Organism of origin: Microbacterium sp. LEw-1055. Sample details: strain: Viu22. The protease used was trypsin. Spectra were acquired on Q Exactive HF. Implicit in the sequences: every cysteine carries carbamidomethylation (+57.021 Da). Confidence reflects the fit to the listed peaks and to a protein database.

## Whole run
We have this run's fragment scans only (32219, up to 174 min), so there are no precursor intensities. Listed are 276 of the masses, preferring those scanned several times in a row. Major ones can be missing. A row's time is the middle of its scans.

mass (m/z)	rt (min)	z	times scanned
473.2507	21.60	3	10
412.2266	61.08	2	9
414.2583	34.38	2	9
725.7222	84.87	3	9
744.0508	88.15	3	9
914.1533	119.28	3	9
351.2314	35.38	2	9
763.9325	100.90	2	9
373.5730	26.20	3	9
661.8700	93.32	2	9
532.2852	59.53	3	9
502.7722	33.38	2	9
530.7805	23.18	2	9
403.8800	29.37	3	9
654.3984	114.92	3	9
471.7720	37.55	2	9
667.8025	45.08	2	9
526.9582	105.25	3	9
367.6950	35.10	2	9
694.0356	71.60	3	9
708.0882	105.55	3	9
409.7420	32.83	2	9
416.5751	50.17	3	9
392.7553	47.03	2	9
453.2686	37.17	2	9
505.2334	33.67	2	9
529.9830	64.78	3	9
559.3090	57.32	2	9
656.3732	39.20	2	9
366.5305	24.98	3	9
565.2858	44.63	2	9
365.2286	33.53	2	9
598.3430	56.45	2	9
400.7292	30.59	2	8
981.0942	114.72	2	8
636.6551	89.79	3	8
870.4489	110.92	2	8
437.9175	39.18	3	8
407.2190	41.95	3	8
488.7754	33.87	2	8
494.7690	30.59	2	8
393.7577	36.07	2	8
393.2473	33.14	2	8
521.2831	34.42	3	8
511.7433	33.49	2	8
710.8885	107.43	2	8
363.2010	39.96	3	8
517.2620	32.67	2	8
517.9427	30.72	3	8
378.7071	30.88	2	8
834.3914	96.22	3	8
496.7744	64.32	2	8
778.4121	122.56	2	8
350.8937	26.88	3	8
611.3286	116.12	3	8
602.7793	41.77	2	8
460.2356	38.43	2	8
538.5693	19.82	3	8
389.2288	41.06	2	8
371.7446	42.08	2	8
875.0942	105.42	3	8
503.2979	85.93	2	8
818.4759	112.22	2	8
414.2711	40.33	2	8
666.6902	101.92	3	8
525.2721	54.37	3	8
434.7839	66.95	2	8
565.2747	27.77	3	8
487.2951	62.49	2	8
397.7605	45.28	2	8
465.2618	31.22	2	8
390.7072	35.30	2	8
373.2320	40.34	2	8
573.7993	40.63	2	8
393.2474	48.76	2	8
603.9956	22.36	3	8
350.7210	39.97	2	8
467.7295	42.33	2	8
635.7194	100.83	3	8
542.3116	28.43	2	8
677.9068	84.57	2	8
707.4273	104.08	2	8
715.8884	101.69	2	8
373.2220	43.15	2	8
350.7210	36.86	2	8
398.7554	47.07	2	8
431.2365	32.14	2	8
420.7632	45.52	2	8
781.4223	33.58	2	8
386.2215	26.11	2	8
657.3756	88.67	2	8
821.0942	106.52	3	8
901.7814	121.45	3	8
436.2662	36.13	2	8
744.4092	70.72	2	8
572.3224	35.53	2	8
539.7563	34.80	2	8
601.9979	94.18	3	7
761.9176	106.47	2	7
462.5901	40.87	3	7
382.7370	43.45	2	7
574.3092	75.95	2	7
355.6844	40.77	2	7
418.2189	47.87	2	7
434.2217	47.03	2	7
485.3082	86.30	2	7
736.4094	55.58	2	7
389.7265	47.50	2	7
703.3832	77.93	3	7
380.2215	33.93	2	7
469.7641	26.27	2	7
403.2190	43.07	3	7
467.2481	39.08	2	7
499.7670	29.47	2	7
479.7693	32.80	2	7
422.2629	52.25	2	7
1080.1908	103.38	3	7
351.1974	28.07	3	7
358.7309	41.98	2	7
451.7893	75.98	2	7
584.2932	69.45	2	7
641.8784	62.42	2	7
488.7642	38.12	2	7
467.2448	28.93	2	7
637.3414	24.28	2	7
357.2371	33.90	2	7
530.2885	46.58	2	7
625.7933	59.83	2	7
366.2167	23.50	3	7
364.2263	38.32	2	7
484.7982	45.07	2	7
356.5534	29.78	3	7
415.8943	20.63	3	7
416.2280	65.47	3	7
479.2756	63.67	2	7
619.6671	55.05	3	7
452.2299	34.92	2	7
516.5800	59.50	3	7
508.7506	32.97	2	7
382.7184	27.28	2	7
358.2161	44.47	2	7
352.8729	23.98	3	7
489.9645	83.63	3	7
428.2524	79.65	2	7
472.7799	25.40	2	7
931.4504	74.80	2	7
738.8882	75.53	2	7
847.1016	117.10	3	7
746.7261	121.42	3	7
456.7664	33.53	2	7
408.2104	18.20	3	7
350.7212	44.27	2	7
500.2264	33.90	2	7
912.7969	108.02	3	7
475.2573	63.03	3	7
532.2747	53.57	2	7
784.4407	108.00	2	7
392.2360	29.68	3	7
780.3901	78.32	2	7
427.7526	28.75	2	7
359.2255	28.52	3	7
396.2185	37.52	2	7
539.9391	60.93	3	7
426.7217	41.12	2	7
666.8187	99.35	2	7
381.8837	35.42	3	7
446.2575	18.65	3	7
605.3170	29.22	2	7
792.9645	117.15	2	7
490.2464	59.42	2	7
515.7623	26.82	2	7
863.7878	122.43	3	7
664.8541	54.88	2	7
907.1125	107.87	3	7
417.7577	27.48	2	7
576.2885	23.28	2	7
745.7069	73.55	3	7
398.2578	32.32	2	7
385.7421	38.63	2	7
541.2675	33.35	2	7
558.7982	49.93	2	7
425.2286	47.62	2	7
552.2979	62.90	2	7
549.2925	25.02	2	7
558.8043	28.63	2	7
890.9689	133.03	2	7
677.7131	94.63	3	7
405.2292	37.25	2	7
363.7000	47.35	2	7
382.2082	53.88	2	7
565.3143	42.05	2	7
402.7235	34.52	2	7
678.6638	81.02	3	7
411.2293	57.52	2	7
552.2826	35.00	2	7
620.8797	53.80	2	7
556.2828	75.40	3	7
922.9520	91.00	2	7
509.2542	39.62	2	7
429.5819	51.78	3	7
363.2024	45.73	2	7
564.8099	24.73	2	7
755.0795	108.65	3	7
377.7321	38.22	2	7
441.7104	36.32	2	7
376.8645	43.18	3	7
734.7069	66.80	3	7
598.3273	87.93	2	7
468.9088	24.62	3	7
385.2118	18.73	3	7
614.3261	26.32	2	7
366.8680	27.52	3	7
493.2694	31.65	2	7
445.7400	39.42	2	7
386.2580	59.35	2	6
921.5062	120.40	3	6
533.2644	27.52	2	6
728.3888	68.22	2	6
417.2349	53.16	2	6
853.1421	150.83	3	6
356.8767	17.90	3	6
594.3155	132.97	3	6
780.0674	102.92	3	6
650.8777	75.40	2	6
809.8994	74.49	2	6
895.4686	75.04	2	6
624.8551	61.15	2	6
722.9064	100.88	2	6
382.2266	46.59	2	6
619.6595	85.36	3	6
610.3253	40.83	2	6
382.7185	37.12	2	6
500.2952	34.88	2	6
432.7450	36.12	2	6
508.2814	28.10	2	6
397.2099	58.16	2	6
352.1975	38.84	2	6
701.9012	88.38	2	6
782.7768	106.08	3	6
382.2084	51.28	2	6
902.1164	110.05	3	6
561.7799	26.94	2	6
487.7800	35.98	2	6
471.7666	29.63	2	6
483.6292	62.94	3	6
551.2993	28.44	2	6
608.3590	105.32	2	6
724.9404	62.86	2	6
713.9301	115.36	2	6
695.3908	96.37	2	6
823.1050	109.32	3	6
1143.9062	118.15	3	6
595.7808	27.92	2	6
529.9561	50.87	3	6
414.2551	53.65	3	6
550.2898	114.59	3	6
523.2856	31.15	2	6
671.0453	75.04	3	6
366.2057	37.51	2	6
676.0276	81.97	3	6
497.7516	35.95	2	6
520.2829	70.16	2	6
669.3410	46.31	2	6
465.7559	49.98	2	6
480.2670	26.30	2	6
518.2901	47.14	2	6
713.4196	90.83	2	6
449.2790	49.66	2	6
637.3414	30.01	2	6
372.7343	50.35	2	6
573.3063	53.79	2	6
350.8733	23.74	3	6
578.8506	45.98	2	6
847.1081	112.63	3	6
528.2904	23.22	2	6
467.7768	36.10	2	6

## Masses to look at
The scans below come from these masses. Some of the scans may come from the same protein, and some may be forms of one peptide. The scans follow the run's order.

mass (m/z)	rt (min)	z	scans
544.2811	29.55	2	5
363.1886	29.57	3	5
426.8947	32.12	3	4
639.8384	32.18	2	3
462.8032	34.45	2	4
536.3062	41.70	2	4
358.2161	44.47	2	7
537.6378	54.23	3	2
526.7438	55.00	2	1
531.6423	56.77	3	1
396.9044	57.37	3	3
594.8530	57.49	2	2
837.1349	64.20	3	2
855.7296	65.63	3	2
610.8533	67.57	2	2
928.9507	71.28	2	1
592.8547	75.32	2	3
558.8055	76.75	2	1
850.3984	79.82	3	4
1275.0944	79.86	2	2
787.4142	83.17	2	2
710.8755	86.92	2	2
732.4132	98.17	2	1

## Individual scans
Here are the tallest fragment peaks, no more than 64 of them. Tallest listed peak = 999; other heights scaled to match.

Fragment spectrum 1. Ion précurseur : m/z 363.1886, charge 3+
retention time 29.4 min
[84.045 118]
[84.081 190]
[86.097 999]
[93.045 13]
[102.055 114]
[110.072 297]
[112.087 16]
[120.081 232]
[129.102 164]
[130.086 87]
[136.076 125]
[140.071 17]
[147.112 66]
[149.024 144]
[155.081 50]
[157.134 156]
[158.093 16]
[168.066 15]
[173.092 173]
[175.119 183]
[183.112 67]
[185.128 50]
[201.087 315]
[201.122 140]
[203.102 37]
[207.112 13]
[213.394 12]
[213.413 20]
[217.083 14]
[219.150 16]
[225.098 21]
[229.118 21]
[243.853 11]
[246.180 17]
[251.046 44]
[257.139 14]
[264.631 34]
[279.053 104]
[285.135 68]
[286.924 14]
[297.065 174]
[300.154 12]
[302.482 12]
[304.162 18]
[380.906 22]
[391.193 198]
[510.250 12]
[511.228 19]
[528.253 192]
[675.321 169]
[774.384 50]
Identified fragments: y1 +R at 175.119; y2 +E at 304.162; y3 +S at 391.193; y4 +H at 528.253; y4^2+ at 264.631; y5 +F at 675.321; y6 +V at 774.384; b2 +LA at 185.128; y1-17 at 158.093; y4-17 at 511.228; a2 at 157.134; internal AE-28 at 173.092; internal AE at 201.087; internal EV-28 at 201.122; internal SE at 217.083; internal HS at 225.098; internal EV at 229.118; internal FH-28 at 257.139; internal FH at 285.135; internal AEV at 300.154; immonium E-18 at 84.045; immonium L/I at 86.097; immonium E at 102.055; immonium H at 110.072; immonium R-17 at 112.087; immonium F at 120.081
Match: LAEVFHSER
Estimated probability: 0.99

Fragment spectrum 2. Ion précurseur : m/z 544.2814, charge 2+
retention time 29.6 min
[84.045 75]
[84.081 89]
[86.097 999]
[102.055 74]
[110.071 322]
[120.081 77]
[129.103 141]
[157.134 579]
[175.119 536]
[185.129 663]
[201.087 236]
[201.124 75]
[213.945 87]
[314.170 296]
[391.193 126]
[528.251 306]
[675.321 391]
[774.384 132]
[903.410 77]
Same neutral mass as scan 1, in a different charge state and at about the same time. The peaks in common include scan 1's b2, y1, y3, y4, y5 and y6.
Identified fragments: y1 +R at 175.119; y3 +SE at 391.193; y4 +H at 528.251; y5 +F at 675.321; y6 +V at 774.384; b2 +LA at 185.129; b3 +E at 314.170; a2 at 157.134; internal AE at 201.087; immonium E-18 at 84.045; immonium L/I at 86.097; immonium E at 102.055; immonium H at 110.071; immonium F at 120.081
Match: LAEVFHSER
Estimated probability: 0.99

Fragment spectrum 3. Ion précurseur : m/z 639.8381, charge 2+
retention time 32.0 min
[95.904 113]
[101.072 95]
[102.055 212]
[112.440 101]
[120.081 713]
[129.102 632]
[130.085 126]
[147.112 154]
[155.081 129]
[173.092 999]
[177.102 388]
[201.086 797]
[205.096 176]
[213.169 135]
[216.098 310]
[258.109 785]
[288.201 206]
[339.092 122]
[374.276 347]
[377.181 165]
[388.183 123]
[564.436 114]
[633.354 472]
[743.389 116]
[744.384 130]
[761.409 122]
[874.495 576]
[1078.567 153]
Identified fragments: y1 +K at 147.112; y3 +KV at 374.276; y6 +SGD at 633.354; y7 +Q at 761.409; y8 +L at 874.495; b2 +AE at 201.086; b3 +G at 258.109; y1-18 at 129.102; y1-17 at 130.085; y7-17 at 744.384; a2 at 173.092; internal GF-28 at 177.102; internal GF at 205.096; internal QS at 216.098; internal SGDK at 388.183; immonium Q at 101.072; immonium E at 102.055; immonium F at 120.081
Match: AEGFLQSGDKVK
Estimated probability: 0.99

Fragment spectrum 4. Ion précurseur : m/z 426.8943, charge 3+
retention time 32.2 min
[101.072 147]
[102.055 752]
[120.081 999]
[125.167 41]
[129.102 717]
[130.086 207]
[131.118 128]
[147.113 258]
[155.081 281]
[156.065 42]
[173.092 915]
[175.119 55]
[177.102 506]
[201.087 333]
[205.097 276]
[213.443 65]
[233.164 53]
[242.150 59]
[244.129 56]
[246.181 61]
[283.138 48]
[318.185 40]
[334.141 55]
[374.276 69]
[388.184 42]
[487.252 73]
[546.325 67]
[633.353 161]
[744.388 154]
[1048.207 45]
The same neutral mass as scan 3, at another charge and at about the same time. The peaks in common include that scan's b2, y1, y3 and y6.
Identified fragments: y1 +K at 147.113; y2 +V at 246.181; y3 +K at 374.276; y5 +GD at 546.325; y6 +S at 633.353; b2 +AE at 201.087; y1-18 at 129.102; y1-17 at 130.086; y7-17 at 744.388; a2 at 173.092; internal GF-28 at 177.102; internal GF at 205.097; internal LQ at 242.150; internal DK at 244.129; internal EGF at 334.141; internal SGDK at 388.184; immonium Q at 101.072; immonium E at 102.055; immonium F at 120.081
Match: AEGFLQSGDKVK
Estimated probability: 0.99

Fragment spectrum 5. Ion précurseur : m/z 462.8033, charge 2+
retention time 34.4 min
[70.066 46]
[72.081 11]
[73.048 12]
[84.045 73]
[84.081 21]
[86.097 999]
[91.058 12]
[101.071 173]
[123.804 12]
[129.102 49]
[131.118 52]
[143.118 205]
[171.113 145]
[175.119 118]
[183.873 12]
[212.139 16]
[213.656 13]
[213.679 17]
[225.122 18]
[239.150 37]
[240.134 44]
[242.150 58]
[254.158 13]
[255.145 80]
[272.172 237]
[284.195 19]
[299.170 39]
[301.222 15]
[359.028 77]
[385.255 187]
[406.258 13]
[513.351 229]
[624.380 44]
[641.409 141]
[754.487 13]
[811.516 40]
Identified fragments: y1 +R at 175.119; y2 +P at 272.172; y3 +L at 385.255; y4 +K at 513.351; y5 +Q at 641.409; y6 +L at 754.487; y7 +G at 811.516; y7^2+ at 406.258; b2 +LG at 171.113; b3 +L at 284.195; y2-17 at 255.145; y5-17 at 624.380; a2 at 143.118; internal LQ at 242.150; internal GLQ at 299.170; immonium P at 70.066; immonium Q-17 at 84.045; immonium K-17 at 84.081; immonium L/I at 86.097; immonium Q at 101.071
Match: LGLQKLPR
Estimated probability: 0.99

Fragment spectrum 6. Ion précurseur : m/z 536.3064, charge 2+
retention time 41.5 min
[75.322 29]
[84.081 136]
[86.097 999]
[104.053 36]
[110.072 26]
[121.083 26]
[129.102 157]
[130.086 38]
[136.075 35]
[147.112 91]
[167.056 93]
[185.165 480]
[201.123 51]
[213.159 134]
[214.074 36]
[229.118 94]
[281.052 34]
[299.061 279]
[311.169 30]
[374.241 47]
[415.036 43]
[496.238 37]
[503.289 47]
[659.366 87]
Identified fragments: y1 +K at 147.112; y3 +NI at 374.241; y4 +E at 503.289; y6 +GV at 659.366; b2 +LV at 213.159; y1-18 at 129.102; y1-17 at 130.086; a2 at 185.165; internal VE-28 at 201.123; internal VE at 229.118; immonium K-17 at 84.081; immonium L/I at 86.097
Match: LVEAGVENIK
Estimated probability: 0.99

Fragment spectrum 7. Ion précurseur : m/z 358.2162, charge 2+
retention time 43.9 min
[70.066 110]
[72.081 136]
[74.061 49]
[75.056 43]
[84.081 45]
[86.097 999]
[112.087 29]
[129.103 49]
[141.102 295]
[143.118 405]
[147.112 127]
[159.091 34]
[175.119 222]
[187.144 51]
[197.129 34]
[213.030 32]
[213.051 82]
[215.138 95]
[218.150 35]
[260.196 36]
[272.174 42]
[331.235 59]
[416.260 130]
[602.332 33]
Identified fragments: no ion series assigned
Match: no reliable match

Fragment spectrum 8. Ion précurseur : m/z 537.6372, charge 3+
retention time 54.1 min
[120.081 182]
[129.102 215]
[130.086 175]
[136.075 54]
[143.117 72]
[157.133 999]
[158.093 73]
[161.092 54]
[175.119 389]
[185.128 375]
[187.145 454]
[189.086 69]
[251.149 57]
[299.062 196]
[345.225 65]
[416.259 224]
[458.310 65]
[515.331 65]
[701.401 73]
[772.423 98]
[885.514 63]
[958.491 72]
Identified fragments: y1 +R at 175.119; y3 +LG at 345.225; y4 +A at 416.259; y5 +V at 515.331; y10 at 958.491; b2 +AL at 185.128; y1-17 at 158.093; a2 at 157.133
Match: ALVNVREEGGAVALGR
Estimated probability: 0.90

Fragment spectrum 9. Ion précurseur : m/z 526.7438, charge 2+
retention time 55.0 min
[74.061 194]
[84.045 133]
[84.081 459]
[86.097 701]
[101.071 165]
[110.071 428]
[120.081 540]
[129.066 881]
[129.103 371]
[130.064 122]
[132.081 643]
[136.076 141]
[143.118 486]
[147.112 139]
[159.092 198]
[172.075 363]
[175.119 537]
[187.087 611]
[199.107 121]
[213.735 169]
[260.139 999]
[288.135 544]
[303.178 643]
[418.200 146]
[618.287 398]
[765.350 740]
Identified fragments: y1 +R at 175.119; y3 +AG at 303.178; y4 +D at 418.200; y6 +AE at 618.287; y7 +F at 765.350; b2 +TW at 288.135; a1 at 74.061; a2 at 260.139; internal AG-28 at 101.071; internal AG at 129.066; immonium E-18 at 84.045; immonium F at 120.081; immonium W at 159.092
Match: TWFAEDAGR
Estimated probability: 0.99

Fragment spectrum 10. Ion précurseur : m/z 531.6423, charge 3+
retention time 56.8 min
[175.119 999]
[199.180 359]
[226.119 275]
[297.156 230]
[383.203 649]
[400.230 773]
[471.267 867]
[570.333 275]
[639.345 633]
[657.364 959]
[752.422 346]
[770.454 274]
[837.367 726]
Identified fragments: y1 +R at 175.119; y3 +PQ at 400.230; y4 +A at 471.267; y5 +V at 570.333; y6 +S at 657.364; y7 +L at 770.454; b7 at 639.345; b8 +L at 752.422; y3-17 at 383.203; b2-18 at 226.119; internal APQ at 297.156
Match: KDVPAGALALSVAPQR
Estimated probability: 0.99
Source protein: Bifunctional protein GlmU (glmU, A0A4Y3QIE7, Microbacterium testaceum)

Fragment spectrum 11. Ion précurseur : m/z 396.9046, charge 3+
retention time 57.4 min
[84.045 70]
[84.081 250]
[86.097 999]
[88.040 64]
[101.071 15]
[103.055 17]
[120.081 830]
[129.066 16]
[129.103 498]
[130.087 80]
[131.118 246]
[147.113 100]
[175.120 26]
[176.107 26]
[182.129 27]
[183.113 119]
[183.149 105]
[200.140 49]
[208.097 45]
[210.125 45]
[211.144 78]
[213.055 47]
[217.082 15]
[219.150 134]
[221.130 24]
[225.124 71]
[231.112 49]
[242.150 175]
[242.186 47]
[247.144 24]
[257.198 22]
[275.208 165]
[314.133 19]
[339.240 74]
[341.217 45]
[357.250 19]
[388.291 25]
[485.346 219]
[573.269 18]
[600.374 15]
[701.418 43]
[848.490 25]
Identified fragments: y1 +K at 147.113; y2 +K at 275.208; y3 +L at 388.291; y4 +P at 485.346; y5 +D at 600.374; y6 +T at 701.418; y7 +F at 848.490; b2 +LQ at 242.150; b3 +V at 341.217; y1-18 at 129.103; y1-17 at 130.087; y2-18 at 257.198; b2-17 at 225.124; internal PL-28 at 183.149; internal PL at 211.144; internal TD at 217.082; internal VF-28 at 219.150; internal LK at 242.186; internal VF at 247.144; internal TDP at 314.133; internal PLK at 339.240; immonium Q-17 at 84.045; immonium K-17 at 84.081; immonium L/I at 86.097; immonium D at 88.040; immonium Q at 101.071; immonium F at 120.081
Match: LQVFTDPLKK
Estimated probability: 0.99

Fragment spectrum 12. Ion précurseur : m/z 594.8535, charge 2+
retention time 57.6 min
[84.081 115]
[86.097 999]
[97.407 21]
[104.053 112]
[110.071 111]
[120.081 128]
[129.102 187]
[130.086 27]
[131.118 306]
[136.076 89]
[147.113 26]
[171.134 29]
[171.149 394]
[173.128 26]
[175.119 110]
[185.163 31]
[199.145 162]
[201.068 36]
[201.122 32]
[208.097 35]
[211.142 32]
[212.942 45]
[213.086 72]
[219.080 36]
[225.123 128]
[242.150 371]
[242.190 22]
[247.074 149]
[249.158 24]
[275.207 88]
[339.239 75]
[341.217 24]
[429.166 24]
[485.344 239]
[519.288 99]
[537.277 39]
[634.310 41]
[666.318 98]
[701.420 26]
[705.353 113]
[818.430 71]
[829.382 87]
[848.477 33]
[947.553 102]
The same neutral mass as scan 11, at another charge and at about the same time. Recurring here: scan 11's b2, b3, y1, y2, y4, y6 and y7.
Identified fragments: y1 +K at 147.113; y2 +K at 275.207; y4 +PL at 485.344; y6 +TD at 701.420; y7 +F at 848.477; y8 +V at 947.553; b2 +LQ at 242.150; b3 +V at 341.217; y1-18 at 129.102; y1-17 at 130.086; b2-17 at 225.123; internal PL at 211.142; internal DP at 213.086; internal PLK at 339.239; immonium K-17 at 84.081; immonium L/I at 86.097; immonium F at 120.081
Match: LQVFTDPLKK
Estimated probability: 0.99
Apparently also in the isolation window: VVISPDTDHLADSVASR, 3+, precursor 594.64. Ions: y1 at 175.119; b2 at 199.145; y5 at 519.288; y6 at 634.310; y7 at 705.353; y8 at 818.430

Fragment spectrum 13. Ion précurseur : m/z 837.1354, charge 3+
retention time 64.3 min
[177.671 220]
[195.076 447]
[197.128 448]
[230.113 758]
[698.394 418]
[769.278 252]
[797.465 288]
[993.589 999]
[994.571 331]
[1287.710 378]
Identified fragments: y7 at 698.394; y8 +V at 797.465; y10 +PV at 993.589; b2 +TQ at 230.113; internal PV at 197.128
Match: TQPAASEPRPVTAPIPVVGAQPVAR
Estimated probability: 0.60

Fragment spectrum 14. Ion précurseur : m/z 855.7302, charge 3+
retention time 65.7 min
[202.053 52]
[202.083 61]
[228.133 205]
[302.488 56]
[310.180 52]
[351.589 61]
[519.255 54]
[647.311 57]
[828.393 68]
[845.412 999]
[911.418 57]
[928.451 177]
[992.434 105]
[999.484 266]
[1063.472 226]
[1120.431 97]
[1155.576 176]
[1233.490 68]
Identified fragments: y4 at 519.255; y5 +Q at 647.311; y7 +PT at 845.412; y8 +M[+15.9949] at 992.434; y9 +A at 1063.472; b3 +SGG at 202.083; b13 at 1120.431; y7-17 at 828.393; y8-64 at 928.451; y9-64 at 999.484; y11-64 at 1155.576; internal GGI at 228.133
Match: SGGSTDATEEAGGIIGVAM[+15.9949]PTQQSER
Estimated probability: 0.90

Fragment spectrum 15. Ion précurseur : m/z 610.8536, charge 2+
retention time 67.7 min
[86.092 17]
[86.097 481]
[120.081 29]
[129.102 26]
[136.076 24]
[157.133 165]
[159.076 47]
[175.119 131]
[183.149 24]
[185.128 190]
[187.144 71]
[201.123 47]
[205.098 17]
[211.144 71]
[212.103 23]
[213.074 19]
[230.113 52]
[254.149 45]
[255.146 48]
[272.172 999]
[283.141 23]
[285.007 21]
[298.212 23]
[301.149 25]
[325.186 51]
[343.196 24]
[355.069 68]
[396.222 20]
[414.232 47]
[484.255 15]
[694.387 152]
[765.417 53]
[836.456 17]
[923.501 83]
Identified fragments: y1 +R at 175.119; y2 +P at 272.172; y4 +PD at 484.255; y6 +PI at 694.387; y7 +A at 765.417; y8 +A at 836.456; y9 +S at 923.501; b2 +AL at 185.128; b3 +I at 298.212; y2-17 at 255.146; a2 at 157.133; internal SA at 159.076; internal PI-28 at 183.149; internal IS at 201.123; internal PI at 211.144; internal SAA-18 at 212.103; internal SAA at 230.113; internal ISAA at 343.196; immonium L/I at 86.097
Match: ALISAAPIPDPR
Estimated probability: 0.99
Source protein: Oligopeptide ABC transporter ATP-binding protein OppF (oppD, A0A4Y3QLQ8, Microbacterium testaceum)

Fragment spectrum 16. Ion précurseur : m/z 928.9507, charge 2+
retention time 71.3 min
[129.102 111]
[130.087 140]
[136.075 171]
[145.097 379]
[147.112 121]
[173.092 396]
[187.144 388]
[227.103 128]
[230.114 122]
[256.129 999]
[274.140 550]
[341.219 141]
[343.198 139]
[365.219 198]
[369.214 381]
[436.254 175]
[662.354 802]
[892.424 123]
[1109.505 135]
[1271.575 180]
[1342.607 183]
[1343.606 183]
Identified fragments: y1 +K at 147.112; y3 +FA at 365.219; y4 +A at 436.254; y6 +PE at 662.354; y8 +ET at 892.424; y11 +YTD at 1271.575; y12 +A at 1342.607; b2 +TA at 173.092; b3 +T at 274.140; y1-18 at 129.102; y1-17 at 130.087; b3-18 at 256.129; b4-18 at 369.214; a2 at 145.097; internal PE at 227.103; internal TIQ at 343.198; immonium Y at 136.075; y12 isotope at 1343.606
Match: TATIQAYTDETPEAFAK
Estimated probability: 0.99

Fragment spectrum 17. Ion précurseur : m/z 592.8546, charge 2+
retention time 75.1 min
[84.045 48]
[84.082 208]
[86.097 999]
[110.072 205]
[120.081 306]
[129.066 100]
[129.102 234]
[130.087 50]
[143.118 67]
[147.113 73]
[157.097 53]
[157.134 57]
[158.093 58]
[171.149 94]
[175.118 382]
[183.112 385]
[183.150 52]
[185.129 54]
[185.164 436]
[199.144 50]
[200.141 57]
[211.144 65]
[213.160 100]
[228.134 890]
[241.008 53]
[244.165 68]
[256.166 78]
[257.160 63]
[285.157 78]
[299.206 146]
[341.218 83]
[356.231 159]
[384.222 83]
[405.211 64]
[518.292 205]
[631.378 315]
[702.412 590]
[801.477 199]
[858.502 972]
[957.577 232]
Identified fragments: y1 +R at 175.118; y3 +TE at 405.211; y4 +L at 518.292; y5 +I at 631.378; y6 +A at 702.412; y7 +V at 801.477; y8 +G at 858.502; y9 +V at 957.577; b2 +AG at 129.066; b3 +V at 228.134; b5 +VG at 384.222; y1-17 at 158.093; a3 at 200.141; a5 at 356.231; internal GV-28 at 129.102; internal GV at 157.097; internal AI-28 at 157.134; internal VV-28 at 171.149; internal AI at 185.129; internal VV at 199.144; internal GVV at 256.166; internal GVAI at 341.218; immonium E-18 at 84.045; immonium L/I at 86.097
Match: AGVVGVAILTER
Estimated probability: 0.99

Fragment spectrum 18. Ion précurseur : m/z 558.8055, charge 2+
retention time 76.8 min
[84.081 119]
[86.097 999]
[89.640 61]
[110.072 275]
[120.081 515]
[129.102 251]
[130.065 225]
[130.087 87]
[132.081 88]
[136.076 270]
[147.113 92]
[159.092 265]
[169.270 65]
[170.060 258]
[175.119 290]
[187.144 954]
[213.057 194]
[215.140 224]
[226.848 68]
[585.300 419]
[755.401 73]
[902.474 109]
Identified fragments: y1 +R at 175.119; y5 at 585.300; y7 +GL at 755.401; y8 +F at 902.474; b2 +TI at 215.140; a2 at 187.144; immonium L/I at 86.097; immonium F at 120.081
Match: TIFGLPSPER
Estimated probability: 0.90

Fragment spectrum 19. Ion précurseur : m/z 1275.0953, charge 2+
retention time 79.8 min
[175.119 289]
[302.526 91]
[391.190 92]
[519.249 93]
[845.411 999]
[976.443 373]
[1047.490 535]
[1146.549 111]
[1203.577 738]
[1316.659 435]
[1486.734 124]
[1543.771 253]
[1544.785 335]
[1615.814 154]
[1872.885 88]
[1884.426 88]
Relative to scan 14, the neutral mass is about 15.99 Da lighter. Shared peaks include that scan's y4 and y7. Moved by the same mass: scan 14's y8 to 976.443, y9 to 1047.490.
Identified fragments: y1 +R at 175.119; y3 +SE at 391.190; y4 +Q at 519.249; y7 +PTQ at 845.411; y8 +M at 976.443; y9 +A at 1047.490; y10 +V at 1146.549; y11 +G at 1203.577; y12 +I at 1316.659; y14 +GI at 1486.734; y15 +G at 1543.771; y18 +EEA at 1872.885; y15 isotope at 1544.785
Match: SGGSTDATEEAGGIIGVAMPTQQSER
Estimated probability: 0.90

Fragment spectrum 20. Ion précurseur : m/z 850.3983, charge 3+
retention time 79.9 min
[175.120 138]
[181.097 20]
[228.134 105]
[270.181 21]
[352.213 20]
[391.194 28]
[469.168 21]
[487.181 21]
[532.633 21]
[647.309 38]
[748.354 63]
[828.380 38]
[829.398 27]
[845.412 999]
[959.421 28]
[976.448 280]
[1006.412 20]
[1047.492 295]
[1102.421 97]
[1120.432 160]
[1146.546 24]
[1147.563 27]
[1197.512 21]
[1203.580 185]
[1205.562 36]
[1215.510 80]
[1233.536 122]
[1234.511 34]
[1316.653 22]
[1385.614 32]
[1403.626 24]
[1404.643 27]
Same neutral mass as scan 19, at another charge and at about the same time. Recurring here: scan 19's y1, y3, y7, y8, y9, y10, y11 and y12.
Identified fragments: y1 +R at 175.120; y3 +SE at 391.194; y5 +QQ at 647.309; y6 +T at 748.354; y7 +P at 845.412; y8 +M at 976.448; y9 +A at 1047.492; y10 +V at 1146.546; y11 +G at 1203.580; y12 +I at 1316.653; b11 at 1006.412; b13 +GG at 1120.432; b14 +I at 1233.536; b16 +IG at 1403.626; y7-17 at 828.380; y8-17 at 959.421; b6-18 at 487.181; b13-18 at 1102.421; b14-18 at 1215.510; b16-18 at 1385.614; internal GGI at 228.134; internal IGV at 270.181
Match: SGGSTDATEEAGGIIGVAMPTQQSER
Estimated probability: 0.90

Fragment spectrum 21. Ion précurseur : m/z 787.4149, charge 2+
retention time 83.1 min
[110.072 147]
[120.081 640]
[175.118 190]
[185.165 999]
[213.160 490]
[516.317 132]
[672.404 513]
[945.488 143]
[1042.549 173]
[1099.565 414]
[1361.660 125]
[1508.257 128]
Identified fragments: y1 +R at 175.118; y4 +EVL at 516.317; y6 +GV at 672.404; y9 +SAD at 945.488; y10 +P at 1042.549; y11 +G at 1099.565; y13 +FD at 1361.660; b2 +IV at 213.160; a2 at 185.165; immonium F at 120.081
Match: IVFDGPSADGVEVLR
Estimated probability: 0.99

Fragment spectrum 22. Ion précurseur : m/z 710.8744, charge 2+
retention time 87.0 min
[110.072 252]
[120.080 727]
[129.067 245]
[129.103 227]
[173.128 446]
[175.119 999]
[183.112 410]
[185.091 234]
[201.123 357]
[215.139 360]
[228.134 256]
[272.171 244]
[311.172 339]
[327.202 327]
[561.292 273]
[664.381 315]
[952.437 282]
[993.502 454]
Identified fragments: y1 +R at 175.119; y6 at 664.381; y9 +DDV at 993.502; b2 +GA at 129.067; b3 +V at 228.134; b4-18 at 311.172; internal VT-28 at 173.128; internal VT-18 at 183.112; internal VT at 201.123; immonium F at 120.080
Match: GAVTVDDVAIFTGR
Estimated probability: 0.40
Close rivals: GAVTVDDVALFTGR (0.40)
Source protein: Oxidoreductase (MTE01_26910, A0A4Y3QMU7, Microbacterium testaceum), if the peptide is right

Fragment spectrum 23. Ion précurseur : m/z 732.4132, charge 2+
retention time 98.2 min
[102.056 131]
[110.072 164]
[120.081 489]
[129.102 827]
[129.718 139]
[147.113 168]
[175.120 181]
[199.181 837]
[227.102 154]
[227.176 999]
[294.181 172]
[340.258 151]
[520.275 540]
Identified fragments: y1 +K at 147.113; y2 +F at 294.181; y4 +PE at 520.275; b2 +II at 227.176; b3 +L at 340.258; y1-18 at 129.102; a2 at 199.181; internal PE at 227.102; immonium E at 102.056; immonium F at 120.081
Match: IILLVDNYPEFK
Estimated probability: 0.90

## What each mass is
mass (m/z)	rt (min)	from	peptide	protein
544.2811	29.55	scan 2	LAEVFHSER	-
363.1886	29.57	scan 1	LAEVFHSER	-
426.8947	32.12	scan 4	AEGFLQSGDKVK	-
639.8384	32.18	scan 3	AEGFLQSGDKVK	-
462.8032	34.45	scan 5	LGLQKLPR	-
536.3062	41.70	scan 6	LVEAGVENIK	-
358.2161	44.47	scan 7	unknown	-
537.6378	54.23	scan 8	ALVNVREEGGAVALGR	-
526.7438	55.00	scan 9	TWFAEDAGR	-
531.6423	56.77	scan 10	KDVPAGALALSVAPQR	glmU
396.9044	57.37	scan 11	LQVFTDPLKK	-
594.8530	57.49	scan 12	LQVFTDPLKK	-
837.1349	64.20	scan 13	TQPAASEPRPVTAPIPVVGAQPVAR (uncertain)	-
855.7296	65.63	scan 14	SGGSTDATEEAGGIIGVAM[+15.9949]PTQQSER	-
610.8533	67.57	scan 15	ALISAAPIPDPR	oppD
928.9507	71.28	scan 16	TATIQAYTDETPEAFAK	-
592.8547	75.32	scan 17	AGVVGVAILTER	-
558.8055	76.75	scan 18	TIFGLPSPER	-
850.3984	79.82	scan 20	SGGSTDATEEAGGIIGVAMPTQQSER	-
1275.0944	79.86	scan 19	SGGSTDATEEAGGIIGVAMPTQQSER	-
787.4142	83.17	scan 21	IVFDGPSADGVEVLR	-
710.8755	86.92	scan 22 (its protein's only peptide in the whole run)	GAVTVDDVAIFTGR (only a guess)	Oxidoreductase (A0A4Y3QMU7), if the peptide is right (rests on one peptide)
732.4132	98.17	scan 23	IILLVDNYPEFK	-